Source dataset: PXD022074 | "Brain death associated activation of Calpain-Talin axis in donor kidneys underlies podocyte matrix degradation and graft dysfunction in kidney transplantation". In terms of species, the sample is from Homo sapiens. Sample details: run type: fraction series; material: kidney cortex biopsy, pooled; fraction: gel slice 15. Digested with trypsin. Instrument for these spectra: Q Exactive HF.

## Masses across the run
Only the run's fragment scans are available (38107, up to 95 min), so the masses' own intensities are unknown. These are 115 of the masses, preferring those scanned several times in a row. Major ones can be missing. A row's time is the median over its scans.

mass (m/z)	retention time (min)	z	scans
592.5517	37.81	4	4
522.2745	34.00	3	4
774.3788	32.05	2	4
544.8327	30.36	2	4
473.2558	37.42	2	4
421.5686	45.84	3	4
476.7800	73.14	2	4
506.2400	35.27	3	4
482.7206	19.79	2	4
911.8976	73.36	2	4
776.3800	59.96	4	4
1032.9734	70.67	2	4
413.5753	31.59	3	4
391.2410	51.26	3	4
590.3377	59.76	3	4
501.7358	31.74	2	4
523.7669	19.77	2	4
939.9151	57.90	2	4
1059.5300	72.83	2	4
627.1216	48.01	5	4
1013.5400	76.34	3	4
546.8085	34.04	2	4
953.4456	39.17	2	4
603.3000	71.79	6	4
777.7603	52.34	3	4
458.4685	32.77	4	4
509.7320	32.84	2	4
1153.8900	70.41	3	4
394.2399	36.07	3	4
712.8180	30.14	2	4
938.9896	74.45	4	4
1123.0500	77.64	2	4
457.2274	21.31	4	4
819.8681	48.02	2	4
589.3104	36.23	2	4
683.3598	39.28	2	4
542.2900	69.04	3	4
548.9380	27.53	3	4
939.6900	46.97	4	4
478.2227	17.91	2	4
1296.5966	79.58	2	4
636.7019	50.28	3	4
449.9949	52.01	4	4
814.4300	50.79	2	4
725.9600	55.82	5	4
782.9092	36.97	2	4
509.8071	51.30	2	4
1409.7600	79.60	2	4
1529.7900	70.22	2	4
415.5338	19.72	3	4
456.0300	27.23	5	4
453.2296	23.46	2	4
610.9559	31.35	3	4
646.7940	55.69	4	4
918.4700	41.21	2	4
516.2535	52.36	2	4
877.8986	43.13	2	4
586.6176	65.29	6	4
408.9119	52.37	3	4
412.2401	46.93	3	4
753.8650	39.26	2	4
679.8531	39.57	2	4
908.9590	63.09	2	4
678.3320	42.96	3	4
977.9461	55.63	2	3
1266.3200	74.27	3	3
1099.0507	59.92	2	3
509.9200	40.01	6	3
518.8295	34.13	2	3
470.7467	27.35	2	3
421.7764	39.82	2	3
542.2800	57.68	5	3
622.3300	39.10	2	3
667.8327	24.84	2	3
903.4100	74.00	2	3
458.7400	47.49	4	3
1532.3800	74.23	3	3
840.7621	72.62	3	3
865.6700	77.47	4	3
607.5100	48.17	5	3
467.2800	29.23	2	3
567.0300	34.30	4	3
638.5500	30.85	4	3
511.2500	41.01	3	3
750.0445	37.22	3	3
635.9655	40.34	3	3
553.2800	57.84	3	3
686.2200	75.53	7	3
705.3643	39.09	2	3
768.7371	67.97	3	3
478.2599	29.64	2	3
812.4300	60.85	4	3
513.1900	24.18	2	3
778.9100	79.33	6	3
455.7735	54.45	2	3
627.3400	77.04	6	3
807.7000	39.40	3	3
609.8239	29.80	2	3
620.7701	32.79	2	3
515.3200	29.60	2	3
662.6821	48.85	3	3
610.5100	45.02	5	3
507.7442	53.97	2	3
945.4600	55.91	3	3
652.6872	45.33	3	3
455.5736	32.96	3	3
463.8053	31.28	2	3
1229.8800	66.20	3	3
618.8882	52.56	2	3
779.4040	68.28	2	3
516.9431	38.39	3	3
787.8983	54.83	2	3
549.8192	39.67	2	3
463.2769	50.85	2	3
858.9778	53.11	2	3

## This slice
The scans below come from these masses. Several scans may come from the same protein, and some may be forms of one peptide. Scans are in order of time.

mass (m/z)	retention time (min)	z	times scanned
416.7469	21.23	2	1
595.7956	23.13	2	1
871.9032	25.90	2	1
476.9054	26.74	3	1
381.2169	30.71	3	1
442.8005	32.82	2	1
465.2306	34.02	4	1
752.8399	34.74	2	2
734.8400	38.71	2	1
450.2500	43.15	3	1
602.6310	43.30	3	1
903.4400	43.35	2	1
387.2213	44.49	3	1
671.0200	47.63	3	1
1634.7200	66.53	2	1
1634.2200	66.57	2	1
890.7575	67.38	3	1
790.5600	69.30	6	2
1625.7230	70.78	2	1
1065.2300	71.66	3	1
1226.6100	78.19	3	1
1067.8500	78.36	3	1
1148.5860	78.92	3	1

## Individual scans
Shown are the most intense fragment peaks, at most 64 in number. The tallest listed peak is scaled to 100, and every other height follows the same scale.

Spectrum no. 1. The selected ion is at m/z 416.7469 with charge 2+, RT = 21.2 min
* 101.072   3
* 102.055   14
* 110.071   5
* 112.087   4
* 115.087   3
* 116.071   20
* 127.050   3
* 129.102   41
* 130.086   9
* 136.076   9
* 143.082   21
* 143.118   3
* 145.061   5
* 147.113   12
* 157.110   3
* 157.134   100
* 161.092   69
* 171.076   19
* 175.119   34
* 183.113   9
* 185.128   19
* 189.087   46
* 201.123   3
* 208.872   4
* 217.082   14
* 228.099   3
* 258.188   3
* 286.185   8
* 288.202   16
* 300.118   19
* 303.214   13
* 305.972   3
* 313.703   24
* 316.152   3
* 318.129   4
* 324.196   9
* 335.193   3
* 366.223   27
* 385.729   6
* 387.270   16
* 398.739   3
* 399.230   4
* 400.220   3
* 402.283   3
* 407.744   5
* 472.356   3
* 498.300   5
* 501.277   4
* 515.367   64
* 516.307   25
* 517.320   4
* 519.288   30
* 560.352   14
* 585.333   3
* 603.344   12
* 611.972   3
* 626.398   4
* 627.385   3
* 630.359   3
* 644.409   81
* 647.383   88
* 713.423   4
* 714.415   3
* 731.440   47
Peak assignments: 147.11 y1 +K, 303.21 y2 +R, 515.37 y4 +VL, 258.19 y4(2+), 644.41 y5 +E, 731.44 y6 +S, 366.22 y6(2+), 189.09 b2 +TS, 318.13 b3 +E, 129.10 y1-18, 130.09 y1-17, 286.19 y2-17, 626.40 y5-18, 627.39 y5-17, 313.70 y5-18(2+), 714.42 y6-17, 171.08 b2-18, 300.12 b3-18, 161.09 a2, 407.74 precursor-18(2+), 217.08 int. SE, 316.15 int. SEV, 498.30 int. EVLR, 102.06 imm. E, 112.09 imm. R-17
Sequences that fit:
* TSEVLRK - firm
From: Mitochondrial import inner membrane translocase subunit TIM44 (TIMM44, O43615)

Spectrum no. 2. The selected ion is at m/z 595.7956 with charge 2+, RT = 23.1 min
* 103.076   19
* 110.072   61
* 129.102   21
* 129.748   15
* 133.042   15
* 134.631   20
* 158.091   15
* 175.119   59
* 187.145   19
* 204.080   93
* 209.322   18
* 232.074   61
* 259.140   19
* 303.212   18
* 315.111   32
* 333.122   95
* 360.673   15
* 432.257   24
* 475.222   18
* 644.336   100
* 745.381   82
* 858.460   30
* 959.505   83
Peak assignments: 175.12 y1 +R, 303.21 y2 +K, 432.26 y3 +E, 644.34 y5 +PD, 745.38 y6 +T, 858.46 y7 +I, 959.51 y8 +T, 232.07 b2 +C[Carbamidomethyl]A, 333.12 b3 +T, 158.09 y1-17, 315.11 b3-18, 133.04 a1, 204.08 a2
Sequences that fit:
* C[Carbamidomethyl]ATITPDEKR - firm
From: Isocitrate dehydrogenase [NADP] cytoplasmic (IDH1, O75874)

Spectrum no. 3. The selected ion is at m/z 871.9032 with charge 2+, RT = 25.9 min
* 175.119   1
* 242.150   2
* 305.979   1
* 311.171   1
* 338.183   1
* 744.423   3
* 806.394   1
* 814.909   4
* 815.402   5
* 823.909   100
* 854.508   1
Peak assignments: 175.12 y1 +R, 242.15 b2 +IQ, 815.40 b7, 311.17 b3-18
Sequences that fit:
* IQSPM[Oxidation]LQ[Deamidated]AQEQC[Carbamidomethyl]HR - speculative
* IQSPM[Oxidation]LQAQEQC[Carbamidomethyl]HR as its M+1 isotope - speculative
* IQSPM[Oxidation]LQAQ[Deamidated]EQC[Carbamidomethyl]HR - speculative
* IQSPM[Oxidation]LQAQEQ[Deamidated]C[Carbamidomethyl]HR - speculative
From: Obscurin (OBSCN, Q5VST9), if the peptide is right

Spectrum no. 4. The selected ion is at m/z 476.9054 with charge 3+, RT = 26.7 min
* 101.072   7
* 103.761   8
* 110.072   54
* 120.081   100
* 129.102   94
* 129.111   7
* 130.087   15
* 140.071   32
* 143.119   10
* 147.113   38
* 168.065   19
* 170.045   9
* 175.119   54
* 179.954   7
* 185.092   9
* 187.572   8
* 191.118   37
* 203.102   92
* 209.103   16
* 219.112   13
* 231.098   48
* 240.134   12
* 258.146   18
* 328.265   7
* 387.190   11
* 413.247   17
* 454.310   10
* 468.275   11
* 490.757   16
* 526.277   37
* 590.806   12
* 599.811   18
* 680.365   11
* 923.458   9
Peak assignments: 147.11 y1 +K, 203.10 y3(2+) +EE, 680.37 y5 +FK, 490.76 y8(2+) +GDK, 526.28 y9(2+) +A, 599.81 y10(2+) +F, 231.10 b2 +TE, 129.10 y1-18, 130.09 y1-17, 258.15 y2-18, 387.19 y3-18, 590.81 y10-18(2+), 191.12 int. FA-28, 219.11 int. FA, 120.08 imm. F
Sequences that fit:
* TEFAGDKFKEEK - firm
From: Mitochondrial import inner membrane translocase subunit TIM44 (TIMM44, O43615)

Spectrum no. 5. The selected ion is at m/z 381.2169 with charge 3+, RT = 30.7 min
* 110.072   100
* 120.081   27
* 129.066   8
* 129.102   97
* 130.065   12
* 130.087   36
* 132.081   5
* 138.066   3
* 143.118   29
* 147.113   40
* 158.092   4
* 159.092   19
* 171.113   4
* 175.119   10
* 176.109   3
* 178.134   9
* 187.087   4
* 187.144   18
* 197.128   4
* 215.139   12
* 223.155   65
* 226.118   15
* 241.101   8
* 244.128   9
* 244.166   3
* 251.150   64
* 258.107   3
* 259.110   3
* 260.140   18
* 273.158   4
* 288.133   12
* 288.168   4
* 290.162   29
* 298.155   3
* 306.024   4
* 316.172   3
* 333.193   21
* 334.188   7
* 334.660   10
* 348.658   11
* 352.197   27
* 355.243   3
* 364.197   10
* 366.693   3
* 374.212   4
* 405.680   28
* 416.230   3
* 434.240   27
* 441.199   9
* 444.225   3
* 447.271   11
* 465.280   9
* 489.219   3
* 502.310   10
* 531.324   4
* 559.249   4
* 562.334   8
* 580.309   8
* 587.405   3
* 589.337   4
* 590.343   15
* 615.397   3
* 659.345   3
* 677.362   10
Peak assignments: 147.11 y1 +K, 333.19 y2 +W, 434.24 y3 +T, 562.33 y4 +K, 677.36 y5 +D, 251.15 b2 +HI, 352.20 b3 +T, 465.28 b4 +L, 580.31 b5 +D, 129.10 y1-18, 130.09 y1-17, 416.23 y3-18, 273.16 y4-17(2+), 659.35 y5-18, 334.19 b3-18, 447.27 b4-18, 223.16 a2, 187.14 int. IT-28, 197.13 int. IT-18, 215.14 int. IT, 244.13 int. DK, 260.14 int. TW-28, 288.13 int. TW, 110.07 imm. H, 159.09 imm. W
Sequences that fit:
* HITLDKTWK - firm
From: N-acetylneuraminate-9-phosphate synthase (NANS, Q9NR45)

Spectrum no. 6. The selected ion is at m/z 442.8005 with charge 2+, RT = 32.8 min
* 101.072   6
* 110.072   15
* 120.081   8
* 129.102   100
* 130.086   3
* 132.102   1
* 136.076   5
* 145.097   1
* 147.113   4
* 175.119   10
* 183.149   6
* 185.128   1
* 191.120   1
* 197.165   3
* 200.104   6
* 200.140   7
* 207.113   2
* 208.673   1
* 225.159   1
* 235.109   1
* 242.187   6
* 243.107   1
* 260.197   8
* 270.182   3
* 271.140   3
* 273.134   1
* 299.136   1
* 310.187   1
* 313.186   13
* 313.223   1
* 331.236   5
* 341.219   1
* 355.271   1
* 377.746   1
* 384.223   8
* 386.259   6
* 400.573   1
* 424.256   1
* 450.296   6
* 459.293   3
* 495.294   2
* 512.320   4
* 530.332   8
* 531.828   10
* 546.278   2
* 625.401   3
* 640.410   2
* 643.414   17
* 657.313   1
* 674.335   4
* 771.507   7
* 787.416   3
Peak assignments: 132.10 y1 +L, 260.20 y2 +K, 331.24 y3 +A, 459.29 y4 +Q, 530.33 y5 +A, 643.41 y6 +L, 771.51 y7 +K, 386.26 y7(2+), 242.19 b2 +IK, 355.27 b3 +L, 625.40 b6 +AQA, 313.22 y3-18, 377.75 y7-17(2+), 225.16 b2-17, 271.14 int. AQA, 313.19 int. LAQ, 384.22 int. LAQA, 101.07 imm. Q
Sequences that fit:
* IKLAQAKL - firm
From: Isocitrate dehydrogenase [NADP] cytoplasmic (IDH1, O75874)

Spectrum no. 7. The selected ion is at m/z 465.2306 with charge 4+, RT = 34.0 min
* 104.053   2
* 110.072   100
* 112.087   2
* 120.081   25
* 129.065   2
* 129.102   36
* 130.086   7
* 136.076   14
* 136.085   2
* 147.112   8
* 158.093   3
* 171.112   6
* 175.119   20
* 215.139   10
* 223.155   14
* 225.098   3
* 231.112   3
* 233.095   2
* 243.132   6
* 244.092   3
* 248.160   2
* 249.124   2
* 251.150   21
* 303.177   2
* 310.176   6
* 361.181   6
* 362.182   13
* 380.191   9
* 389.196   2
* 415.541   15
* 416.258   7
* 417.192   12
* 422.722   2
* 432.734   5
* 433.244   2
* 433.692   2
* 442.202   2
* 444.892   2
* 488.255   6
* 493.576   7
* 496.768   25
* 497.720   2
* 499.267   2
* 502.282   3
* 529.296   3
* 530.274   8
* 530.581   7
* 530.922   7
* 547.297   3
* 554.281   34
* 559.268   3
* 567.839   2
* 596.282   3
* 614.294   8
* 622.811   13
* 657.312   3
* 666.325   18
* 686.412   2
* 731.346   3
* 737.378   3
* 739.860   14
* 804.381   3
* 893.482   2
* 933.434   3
Peak assignments: 175.12 y1 +R, 303.18 y2 +Q, 416.26 y3 +L, 432.73 y6(2+) +YRE, 496.77 y7(2+) +Q, 554.28 y8(2+) +D, 622.81 y9(2+) +H, 415.54 y9(3+), 666.33 y10(2+) +S, 739.86 y11(2+) +F, 493.58 y11(3+), 804.38 y12(2+) +E, 251.15 b2 +HL, 380.19 b3 +E, 614.29 b5 +FS, 433.69 b7(2+) +HD, 497.72 b8(2+) +Q, 657.31 b10(2+) +YR, 158.09 y1-17, 488.26 y7-17(2+), 731.35 y11-17(2+), 362.18 b3-18, 596.28 b5-18, 223.16 a2, 215.14 int. LE-28, 225.10 int. SH, 243.13 int. LE, 244.09 int. DQ, 110.07 imm. H, 112.09 imm. R-17, 120.08 imm. F, 136.08 imm. Y
Sequences that fit:
* HLEFSHDQYRELQR - firm
From: N-acetylneuraminate-9-phosphate synthase (NANS, Q9NR45)

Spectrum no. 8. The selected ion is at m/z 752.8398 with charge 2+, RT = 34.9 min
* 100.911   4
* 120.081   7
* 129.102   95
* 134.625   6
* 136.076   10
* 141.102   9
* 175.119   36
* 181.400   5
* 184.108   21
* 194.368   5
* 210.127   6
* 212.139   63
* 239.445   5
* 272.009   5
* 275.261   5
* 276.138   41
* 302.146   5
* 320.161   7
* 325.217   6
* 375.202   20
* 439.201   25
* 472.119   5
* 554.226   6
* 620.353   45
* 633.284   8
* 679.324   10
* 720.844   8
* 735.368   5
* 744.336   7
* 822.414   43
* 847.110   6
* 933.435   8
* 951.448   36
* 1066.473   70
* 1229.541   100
Peak assignments: 175.12 y1 +R, 620.35 y5, 735.37 y6 +D, 822.41 y7 +S, 951.45 y8 +E, 1066.47 y9 +D, 1229.54 y10 +Y, 679.32 y11(2+) +K, 276.14 b2 +M[Oxidation]K, 439.20 b3 +Y, 554.23 b4 +D, 933.44 y8-18, 212.14 b2-64, 375.20 b3-64, 720.84 precursor-64(2+), 744.34 precursor-17(2+), 120.08 imm. F, 136.08 imm. Y
Sequences that fit:
* M[Oxidation]KYDESDNAFIR - firm
From: Mitochondrial import inner membrane translocase subunit TIM44 (TIMM44, O43615)

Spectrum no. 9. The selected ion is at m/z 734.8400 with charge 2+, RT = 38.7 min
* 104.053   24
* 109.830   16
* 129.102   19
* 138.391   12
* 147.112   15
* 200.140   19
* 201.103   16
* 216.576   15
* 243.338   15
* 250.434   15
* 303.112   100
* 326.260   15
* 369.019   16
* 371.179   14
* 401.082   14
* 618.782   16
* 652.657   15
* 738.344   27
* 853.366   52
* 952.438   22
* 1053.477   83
Peak assignments: 147.11 y1 +K, 738.34 y7, 853.37 y8 +D, 952.44 y9 +V, 1053.48 y10 +T, 303.11 b3 +MGN, 129.10 y1-18, 104.05 imm. M
Sequences that fit:
* MGNITVDSSSGC[Carbamidomethyl]LK - good
From: Protein FAM185A (FAM185A, Q8N0U4)

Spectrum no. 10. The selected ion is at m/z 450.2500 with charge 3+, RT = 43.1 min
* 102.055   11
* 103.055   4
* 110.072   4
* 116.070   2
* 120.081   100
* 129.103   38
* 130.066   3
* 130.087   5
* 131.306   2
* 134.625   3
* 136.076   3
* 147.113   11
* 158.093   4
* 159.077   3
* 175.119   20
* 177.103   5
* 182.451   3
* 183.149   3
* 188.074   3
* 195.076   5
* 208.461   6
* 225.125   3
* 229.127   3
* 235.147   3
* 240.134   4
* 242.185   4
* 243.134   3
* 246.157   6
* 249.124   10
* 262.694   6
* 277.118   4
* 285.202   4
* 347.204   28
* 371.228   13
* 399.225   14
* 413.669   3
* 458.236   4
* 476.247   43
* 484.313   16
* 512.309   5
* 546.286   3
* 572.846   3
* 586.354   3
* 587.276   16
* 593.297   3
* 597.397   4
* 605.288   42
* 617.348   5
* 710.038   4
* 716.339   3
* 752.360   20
Peak assignments: 175.12 y1 +R, 246.16 y2 +A, 347.20 y3 +T, 476.25 y4 +E, 605.29 y5 +E, 752.36 y6 +F, 242.19 b2 +LK, 371.23 b3 +E, 484.31 b4 +L, 597.40 b5 +I, 158.09 y1-17, 229.13 y2-17, 458.24 y4-18, 587.28 y5-18, 225.13 int. EL-18, 243.13 int. EL, 249.12 int. FE-28, 277.12 int. FE, 102.06 imm. E, 120.08 imm. F
Sequences that fit:
* LKELIFEETAR - good
From: Mitogen-activated protein kinase 1 (MAPK1, P28482)

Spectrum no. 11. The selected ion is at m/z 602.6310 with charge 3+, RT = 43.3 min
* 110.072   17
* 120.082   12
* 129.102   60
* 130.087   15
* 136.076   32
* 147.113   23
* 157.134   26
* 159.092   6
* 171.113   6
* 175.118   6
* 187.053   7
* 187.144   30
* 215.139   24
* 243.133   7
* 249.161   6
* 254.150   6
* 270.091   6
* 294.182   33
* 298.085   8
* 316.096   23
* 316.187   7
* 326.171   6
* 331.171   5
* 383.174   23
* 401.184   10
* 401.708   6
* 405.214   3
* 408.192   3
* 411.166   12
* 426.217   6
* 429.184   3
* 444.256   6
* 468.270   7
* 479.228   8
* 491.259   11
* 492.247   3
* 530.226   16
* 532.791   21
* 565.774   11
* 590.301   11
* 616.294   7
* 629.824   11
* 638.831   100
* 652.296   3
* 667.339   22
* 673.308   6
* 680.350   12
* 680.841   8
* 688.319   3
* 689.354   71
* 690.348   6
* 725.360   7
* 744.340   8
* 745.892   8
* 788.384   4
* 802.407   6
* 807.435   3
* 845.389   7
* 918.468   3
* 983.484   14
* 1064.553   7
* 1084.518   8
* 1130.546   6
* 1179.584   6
Peak assignments: 147.11 y1 +K, 294.18 y2 +F, 326.17 y5(2+) +VEE, 807.44 y6 +R, 468.27 y7(2+) +K, 532.79 y8(2+) +E, 1179.58 y9 +D, 590.30 y9(2+), 638.83 y10(2+) +P, 689.35 y11(2+) +T, 745.89 y12(2+) +I, 316.10 b3 +C[Pyro-carbamidomethyl]AT, 429.18 b4 +I, 530.23 b5 +T, 129.10 y1-18, 130.09 y1-17, 405.21 y3-18, 629.82 y10-18(2+), 680.35 y11-18(2+), 680.84 y11-17(2+), 298.09 b3-18, 411.17 b4-18, 187.05 a2, 401.18 a4, 187.14 int. TI-28, 215.14 int. TI, 316.19 int. TIT, 120.08 imm. F
Sequences that fit:
* C[Pyro-carbamidomethyl]ATITPDEKRVEEFK - fair
From: Isocitrate dehydrogenase [NADP] cytoplasmic (IDH1, O75874), if the peptide is right

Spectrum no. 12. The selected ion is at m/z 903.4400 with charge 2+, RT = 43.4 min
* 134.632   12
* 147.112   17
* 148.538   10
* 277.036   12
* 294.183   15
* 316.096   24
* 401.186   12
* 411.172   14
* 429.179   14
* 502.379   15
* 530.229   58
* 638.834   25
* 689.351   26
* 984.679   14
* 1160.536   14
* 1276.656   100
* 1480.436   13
Peak assignments: 147.11 y1 +K, 294.18 y2 +F, 1276.66 y10, 638.83 y10(2+), 689.35 y11(2+) +T, 316.10 b3 +C[Pyro-carbamidomethyl]AT, 429.18 b4 +I, 530.23 b5 +T, 411.17 b4-18, 401.19 a4
Sequences that fit:
* C[Pyro-carbamidomethyl]ATITPDEKRVEEFK - tentative
From: Isocitrate dehydrogenase [NADP] cytoplasmic (IDH1, O75874), if the peptide is right

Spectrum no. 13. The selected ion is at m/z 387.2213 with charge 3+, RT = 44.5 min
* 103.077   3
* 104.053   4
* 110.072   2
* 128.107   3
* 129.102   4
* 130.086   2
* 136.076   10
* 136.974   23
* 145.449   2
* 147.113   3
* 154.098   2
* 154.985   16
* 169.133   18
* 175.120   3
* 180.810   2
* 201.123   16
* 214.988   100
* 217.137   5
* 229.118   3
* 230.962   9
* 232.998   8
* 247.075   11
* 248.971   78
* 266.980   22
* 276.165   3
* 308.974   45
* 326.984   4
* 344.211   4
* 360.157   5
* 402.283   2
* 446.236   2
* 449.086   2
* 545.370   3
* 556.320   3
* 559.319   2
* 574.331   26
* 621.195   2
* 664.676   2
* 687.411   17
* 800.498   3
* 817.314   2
Peak assignments: 147.11 y1 +K, 402.28 y3 +RV, 574.33 y5 +GD, 687.41 y6 +L, 344.21 y6(2+), 800.50 y7 +L, 360.16 b3 +IMD, 129.10 y1-18, 130.09 y1-17, 556.32 y5-18, 217.14 a2, 104.05 imm. M
Sequences that fit:
* IMDLLGDRVK - firm
From: Amine oxidase [flavin-containing] B (MAOB, P27338)

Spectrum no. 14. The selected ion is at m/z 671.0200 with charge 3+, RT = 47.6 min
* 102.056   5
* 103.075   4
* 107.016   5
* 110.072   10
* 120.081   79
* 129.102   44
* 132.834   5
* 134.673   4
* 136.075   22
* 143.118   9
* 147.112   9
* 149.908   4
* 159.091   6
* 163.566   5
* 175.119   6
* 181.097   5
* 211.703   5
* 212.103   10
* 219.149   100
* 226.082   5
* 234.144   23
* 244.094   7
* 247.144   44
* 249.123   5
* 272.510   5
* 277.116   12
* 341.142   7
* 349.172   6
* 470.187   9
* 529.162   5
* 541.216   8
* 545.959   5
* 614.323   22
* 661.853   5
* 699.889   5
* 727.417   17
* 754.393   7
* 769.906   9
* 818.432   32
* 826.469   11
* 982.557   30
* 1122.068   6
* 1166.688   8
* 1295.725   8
Peak assignments: 147.11 y1 +K, 234.14 y2 +S, 349.17 y3 +D, 614.32 y5 +HK, 727.42 y6 +L, 826.47 y7 +V, 982.56 y9 +GV, 1166.69 y11 +AL, 1295.73 y12 +E, 769.91 y14(2+) +NE, 818.43 y15(2+) +P, 545.96 y15(3+), 247.14 b2 +VF, 129.10 y1-18, 219.15 a2, 212.10 int. PN, 226.08 int. NE-18, 244.09 int. NE, 249.12 int. FE-28, 277.12 int. FE, 341.14 int. EPN, 470.19 int. EPNE, 102.06 imm. E, 110.07 imm. H, 120.08 imm. F
Sequences that fit:
* VFEPNEEALGVVLHKDSK - firm
From: Mitochondrial import inner membrane translocase subunit TIM44 (TIMM44, O43615)

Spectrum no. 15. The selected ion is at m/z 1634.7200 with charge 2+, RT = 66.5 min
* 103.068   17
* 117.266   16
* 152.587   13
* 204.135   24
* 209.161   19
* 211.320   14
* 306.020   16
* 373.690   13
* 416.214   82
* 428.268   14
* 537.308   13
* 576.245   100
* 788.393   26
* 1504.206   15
Peak assignments: 204.14 y2 +GK, 416.21 y4 +PD, 576.25 y5 +C[Carbamidomethyl], 788.39 y7 +LV
Sequences that fit:
* NYDGDVQSDSVAQGYGSLGM[Oxidation]MTSVLVC[Carbamidomethyl]PDGK as its M+2 isotope - speculative
* NYDGDVQSDSVAQGYGSLGMM[Oxidation]TSVLVC[Carbamidomethyl]PDGK as its M+2 isotope - speculative
* N[Deamidated]YDGDVQSDSVAQGYGSLGM[Oxidation]MTSVLVC[Carbamidomethyl]PDGK as its M+1 isotope - speculative
From: Isocitrate dehydrogenase [NADP] cytoplasmic (IDH1, O75874), if the peptide is right

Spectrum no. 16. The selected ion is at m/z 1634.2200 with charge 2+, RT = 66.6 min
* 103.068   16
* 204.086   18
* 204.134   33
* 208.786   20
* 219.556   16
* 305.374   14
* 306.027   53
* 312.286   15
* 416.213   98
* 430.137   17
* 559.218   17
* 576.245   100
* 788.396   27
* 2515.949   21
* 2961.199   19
Peak assignments: 204.13 y2 +GK, 416.21 y4 +PD, 576.25 y5 +C[Carbamidomethyl], 788.40 y7 +LV, 559.22 y5-17, 430.14 int. C[Carbamidomethyl]PDG
Sequences that fit:
* NYDGDVQSDSVAQGYGSLGM[Oxidation]MTSVLVC[Carbamidomethyl]PDGK as its M+1 isotope - speculative
* NYDGDVQSDSVAQGYGSLGMM[Oxidation]TSVLVC[Carbamidomethyl]PDGK as its M+1 isotope - speculative
From: Isocitrate dehydrogenase [NADP] cytoplasmic (IDH1, O75874), if the peptide is right

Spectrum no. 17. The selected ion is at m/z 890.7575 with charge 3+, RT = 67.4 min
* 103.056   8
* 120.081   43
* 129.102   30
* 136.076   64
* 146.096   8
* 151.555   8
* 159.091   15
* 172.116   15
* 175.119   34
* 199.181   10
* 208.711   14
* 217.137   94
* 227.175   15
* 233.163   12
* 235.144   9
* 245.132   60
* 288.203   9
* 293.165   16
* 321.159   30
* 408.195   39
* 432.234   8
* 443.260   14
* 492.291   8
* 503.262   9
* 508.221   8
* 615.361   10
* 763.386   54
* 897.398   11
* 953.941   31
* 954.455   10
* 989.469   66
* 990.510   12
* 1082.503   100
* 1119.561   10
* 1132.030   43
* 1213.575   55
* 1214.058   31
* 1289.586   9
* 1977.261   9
Peak assignments: 175.12 y1 +R, 432.23 y3 +AW, 763.39 y6 +PYA, 990.51 y8 +LN, 1119.56 y9 +E, 897.40 y14(2+), 953.94 y15(2+) +L, 989.47 y16(2+) +A, 1082.50 y17(2+) +W, 1132.03 y18(2+) +V, 1213.58 y19(2+) +Y, 245.13 b2 +ML, 408.20 b3 +Y, 954.46 b15(2+), 217.14 a2, 136.08 imm. Y, 159.09 imm. W
Sequences that fit:
* MLYVWALC[Carbamidomethyl]RDQDELNPYAAWR - firm
From: Mitochondrial import inner membrane translocase subunit TIM44 (TIMM44, O43615)

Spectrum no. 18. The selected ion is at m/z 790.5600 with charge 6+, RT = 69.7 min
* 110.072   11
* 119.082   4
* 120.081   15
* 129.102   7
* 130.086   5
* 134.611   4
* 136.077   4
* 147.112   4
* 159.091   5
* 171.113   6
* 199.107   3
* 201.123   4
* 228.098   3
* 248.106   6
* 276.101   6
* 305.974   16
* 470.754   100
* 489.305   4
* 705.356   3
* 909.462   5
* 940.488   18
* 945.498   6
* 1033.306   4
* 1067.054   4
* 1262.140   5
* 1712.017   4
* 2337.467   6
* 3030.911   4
Peak assignments: none made
Sequences that fit: unknown

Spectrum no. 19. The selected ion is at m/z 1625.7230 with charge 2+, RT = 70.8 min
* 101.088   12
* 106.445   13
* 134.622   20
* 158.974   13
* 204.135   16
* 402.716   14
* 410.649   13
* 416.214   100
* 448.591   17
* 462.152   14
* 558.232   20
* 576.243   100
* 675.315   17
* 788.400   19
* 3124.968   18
Peak assignments: 204.14 y2 +GK, 416.21 y4 +PD, 576.24 y5 +C[Carbamidomethyl], 675.32 y6 +V, 788.40 y7 +L, 558.23 y5-18
Sequences that fit:
* NYDGDVQSDSVAQGYGSLGMMTSVLVC[Carbamidomethyl]PDGK - tentative
From: Isocitrate dehydrogenase [NADP] cytoplasmic (IDH1, O75874), if the peptide is right

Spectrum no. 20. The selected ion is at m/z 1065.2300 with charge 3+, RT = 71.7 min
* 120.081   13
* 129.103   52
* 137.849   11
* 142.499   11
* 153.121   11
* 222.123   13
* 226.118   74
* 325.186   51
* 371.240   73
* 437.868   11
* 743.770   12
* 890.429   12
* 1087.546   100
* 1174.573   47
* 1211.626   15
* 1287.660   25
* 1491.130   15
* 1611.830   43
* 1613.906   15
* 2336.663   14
Peak assignments: 371.24 y3 +PVR, 1087.55 y10, 1174.57 y11 +S, 1287.66 y12 +L, 1611.83 y15 +PQV, 1211.63 b11, 226.12 int. PQ, 325.19 int. PQV, 120.08 imm. F
Sequences that fit:
* SVFKPFIFGMGVAQAPQVLSPTFGAQDPVR as its M+2 isotope - tentative
From: Secernin-2 (SCRN2, Q96FV2), if the peptide is right

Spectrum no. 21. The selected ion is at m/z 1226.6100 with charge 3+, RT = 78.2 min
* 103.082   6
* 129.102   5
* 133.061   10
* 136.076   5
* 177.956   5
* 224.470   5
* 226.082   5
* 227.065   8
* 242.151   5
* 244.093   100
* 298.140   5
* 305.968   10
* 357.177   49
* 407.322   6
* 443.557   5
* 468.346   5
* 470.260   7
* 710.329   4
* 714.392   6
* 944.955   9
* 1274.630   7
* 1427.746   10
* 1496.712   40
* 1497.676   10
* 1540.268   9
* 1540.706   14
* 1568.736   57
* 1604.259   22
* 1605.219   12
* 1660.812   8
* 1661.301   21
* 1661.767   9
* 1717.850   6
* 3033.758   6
Peak assignments: 1427.75 y12, 714.39 y12(2+), 944.96 y16(2+), 1274.63 y22(2+), 1496.71 y26(2+), 1540.27 y27(2+) +S, 1568.74 y28(2+) +G, 1604.26 y29(2+) +A, 1660.81 y30(2+) +L, 244.09 b2 +DQ, 357.18 b3 +I, 470.26 b4 +L, 226.08 b2-18, 227.07 b2-17, 242.15 int. QI, 298.14 int. PEA, 1661.30 y30(2+) iso1
Sequences that fit:
* DQILAGSPEAFFVLNADVC[Carbamidomethyl]SDFPLSAMLEAHRR as its M+1 isotope - good
From: Mannose-1-phosphate guanylyltransferase regulatory subunit alpha (GMPPA, Q96IJ6)

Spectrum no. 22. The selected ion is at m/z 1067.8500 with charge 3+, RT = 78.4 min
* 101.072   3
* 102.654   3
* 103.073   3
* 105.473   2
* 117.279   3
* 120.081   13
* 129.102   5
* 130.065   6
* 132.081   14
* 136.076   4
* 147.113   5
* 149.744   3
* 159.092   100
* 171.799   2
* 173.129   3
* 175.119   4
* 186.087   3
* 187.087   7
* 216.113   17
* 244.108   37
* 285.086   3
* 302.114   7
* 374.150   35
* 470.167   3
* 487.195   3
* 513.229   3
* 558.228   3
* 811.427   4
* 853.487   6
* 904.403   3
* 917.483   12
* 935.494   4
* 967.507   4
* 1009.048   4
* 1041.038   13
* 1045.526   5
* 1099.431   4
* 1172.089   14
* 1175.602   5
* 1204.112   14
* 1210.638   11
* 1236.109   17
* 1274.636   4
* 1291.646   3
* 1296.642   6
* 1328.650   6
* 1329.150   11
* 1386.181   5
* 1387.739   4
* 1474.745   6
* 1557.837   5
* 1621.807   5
Peak assignments: 147.11 y1 +K, 917.48 y8, 1045.53 y9 +Q, 1274.64 y11 +TQ, 1387.74 y12 +L, 1474.75 y13 +S, 1621.81 y14 +F, 811.43 y14(2+), 967.51 y17(2+) +AQI, 1041.04 y18(2+) +F, 1172.09 y20(2+) +FD, 1236.11 y22(2+) +GA, 1328.65 y24(2+) +GQ, 1386.18 y25(2+) +D, 244.11 b2 +GW, 129.10 y1-18, 853.49 y8-64, 1557.84 y14-64, 1009.05 y18-64(2+), 1204.11 y22-64(2+), 1291.65 y23-17(2+), 216.11 a2, 186.09 int. GQ, 302.11 int. WD, 101.07 imm. Q, 120.08 imm. F, 159.09 imm. W, 1329.15 y24(2+) iso1
Sequences that fit:
* GWWDGQGAFDFAQIFSLTQQPVRM[Oxidation]EAAK as its M+1 isotope - firm
From: Secernin-2 (SCRN2, Q96FV2)

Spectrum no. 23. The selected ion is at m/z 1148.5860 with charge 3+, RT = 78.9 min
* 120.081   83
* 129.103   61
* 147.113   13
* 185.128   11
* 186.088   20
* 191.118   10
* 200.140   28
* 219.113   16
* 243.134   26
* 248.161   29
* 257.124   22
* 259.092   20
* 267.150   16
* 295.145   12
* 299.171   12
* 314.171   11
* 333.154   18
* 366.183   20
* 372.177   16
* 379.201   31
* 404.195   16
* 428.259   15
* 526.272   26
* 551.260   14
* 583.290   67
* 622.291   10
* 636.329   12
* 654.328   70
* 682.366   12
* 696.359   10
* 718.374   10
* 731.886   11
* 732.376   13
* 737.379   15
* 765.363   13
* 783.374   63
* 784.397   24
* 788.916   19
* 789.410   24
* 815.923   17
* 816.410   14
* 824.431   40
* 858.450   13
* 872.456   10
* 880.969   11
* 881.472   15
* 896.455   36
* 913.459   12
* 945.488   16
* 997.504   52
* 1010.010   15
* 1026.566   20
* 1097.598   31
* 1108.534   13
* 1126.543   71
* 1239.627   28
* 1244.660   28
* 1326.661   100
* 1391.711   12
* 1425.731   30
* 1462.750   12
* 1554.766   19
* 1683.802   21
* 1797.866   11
Peak assignments: 147.11 y1 +K, 248.16 y2 +T, 379.20 y3 +M, 526.27 y4 +F, 583.29 y5 +G, 654.33 y6 +A, 783.37 y7 +E, 896.46 y8 +I, 997.50 y9 +T, 1126.54 y10 +E, 1239.63 y11 +I, 1326.66 y12 +S, 1425.73 y13 +V, 1554.77 y14 +E, 1683.80 y15 +E, 200.14 b2 +AK, 913.46 b8, 1026.57 b9 +L, 1097.60 b10 +A, 1244.66 b11 +F, 1391.71 b12 +F, 696.36 b12(2+), 1462.75 b13 +A, 731.89 b13(2+), 788.92 b14(2+) +N, 824.43 b15(2+) +A, 880.97 b16(2+) +L, 945.49 b17(2+) +E, 1010.01 b18(2+) +E, 129.10 y1-18, 765.36 y7-18, 1108.53 y10-18, 815.92 b15-17(2+), 872.46 b16-17(2+), 185.13 int. LA, 186.09 int. AN, 191.12 int. AF-28, 219.11 int. AF, 243.13 int. EL, 257.12 int. ANA, 259.09 int. EE, 267.15 int. FF-28, 295.15 int. FF, 299.17 int. NAL, 314.17 int. ELA, 333.15 int. FAN, 366.18 int. AFF, 372.18 int. LEE, 404.20 int. FANA, 120.08 imm. F, 881.47 b16(2+) iso1
Sequences that fit:
* AKLDNNKELAFFANALEEVSIETIEAGFMTK - firm
From: Isocitrate dehydrogenase [NADP] cytoplasmic (IDH1, O75874)

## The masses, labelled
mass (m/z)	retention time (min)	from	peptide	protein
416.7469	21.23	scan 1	TSEVLRK	TIMM44
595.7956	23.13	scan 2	C[Carbamidomethyl]ATITPDEKR	IDH1
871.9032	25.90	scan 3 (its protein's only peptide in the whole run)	IQSPM[Oxidation]LQ[Deamidated]AQEQC[Carbamidomethyl]HR (only a guess)	OBSCN, if the peptide is right (rests on one peptide)
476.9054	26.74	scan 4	TEFAGDKFKEEK	TIMM44
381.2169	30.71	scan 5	HITLDKTWK	NANS
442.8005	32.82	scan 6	IKLAQAKL	IDH1
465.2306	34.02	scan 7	HLEFSHDQYRELQR	NANS
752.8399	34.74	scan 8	M[Oxidation]KYDESDNAFIR	TIMM44
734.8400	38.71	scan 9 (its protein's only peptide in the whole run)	MGNITVDSSSGC[Carbamidomethyl]LK	FAM185A (rests on one peptide)
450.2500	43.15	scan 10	LKELIFEETAR	MAPK1
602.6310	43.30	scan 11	C[Pyro-carbamidomethyl]ATITPDEKRVEEFK (uncertain)	IDH1, if the peptide is right
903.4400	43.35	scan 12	C[Pyro-carbamidomethyl]ATITPDEKRVEEFK (only a guess)	IDH1, if the peptide is right
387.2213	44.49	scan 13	IMDLLGDRVK	MAOB
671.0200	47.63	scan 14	VFEPNEEALGVVLHKDSK	TIMM44
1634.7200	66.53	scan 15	NYDGDVQSDSVAQGYGSLGM[Oxidation]MTSVLVC[Carbamidomethyl]PDGK as its M+2 isotope (only a guess)	IDH1, if the peptide is right
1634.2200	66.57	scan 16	NYDGDVQSDSVAQGYGSLGM[Oxidation]MTSVLVC[Carbamidomethyl]PDGK as its M+1 isotope (only a guess)	IDH1, if the peptide is right
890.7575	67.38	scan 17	MLYVWALC[Carbamidomethyl]RDQDELNPYAAWR	TIMM44
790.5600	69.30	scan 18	unassigned	-
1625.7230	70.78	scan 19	NYDGDVQSDSVAQGYGSLGMMTSVLVC[Carbamidomethyl]PDGK (uncertain)	IDH1, if the peptide is right
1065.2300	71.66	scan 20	SVFKPFIFGMGVAQAPQVLSPTFGAQDPVR as its M+2 isotope (uncertain)	SCRN2, if the peptide is right
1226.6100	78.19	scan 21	DQILAGSPEAFFVLNADVC[Carbamidomethyl]SDFPLSAMLEAHRR as its M+1 isotope	GMPPA
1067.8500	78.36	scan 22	GWWDGQGAFDFAQIFSLTQQPVRM[Oxidation]EAAK as its M+1 isotope	SCRN2
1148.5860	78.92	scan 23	AKLDNNKELAFFANALEEVSIETIEAGFMTK	IDH1

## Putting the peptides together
- Scans 1, 4, 8, 14 and 17: 5 peptides of Mitochondrial import inner membrane translocase subunit TIM44 (TIMM44, O43615). These scans cover residues 114-120, 211-240, 263-274 and 419-439 of its 452 residues.
- Scans 2, 6 and 23: 3 peptides of Isocitrate dehydrogenase [NADP] cytoplasmic (IDH1, O75874). These scans cover residues 73-82, 344-374 and 407-414 of its 414 residues. Scans 11, 12, 15, 16 and 19 may belong here too.
- Scans 5 and 7: 2 peptides of N-acetylneuraminate-9-phosphate synthase (NANS, Q9NR45). These scans cover residues 87-100 and 238-246 of its 359 residues.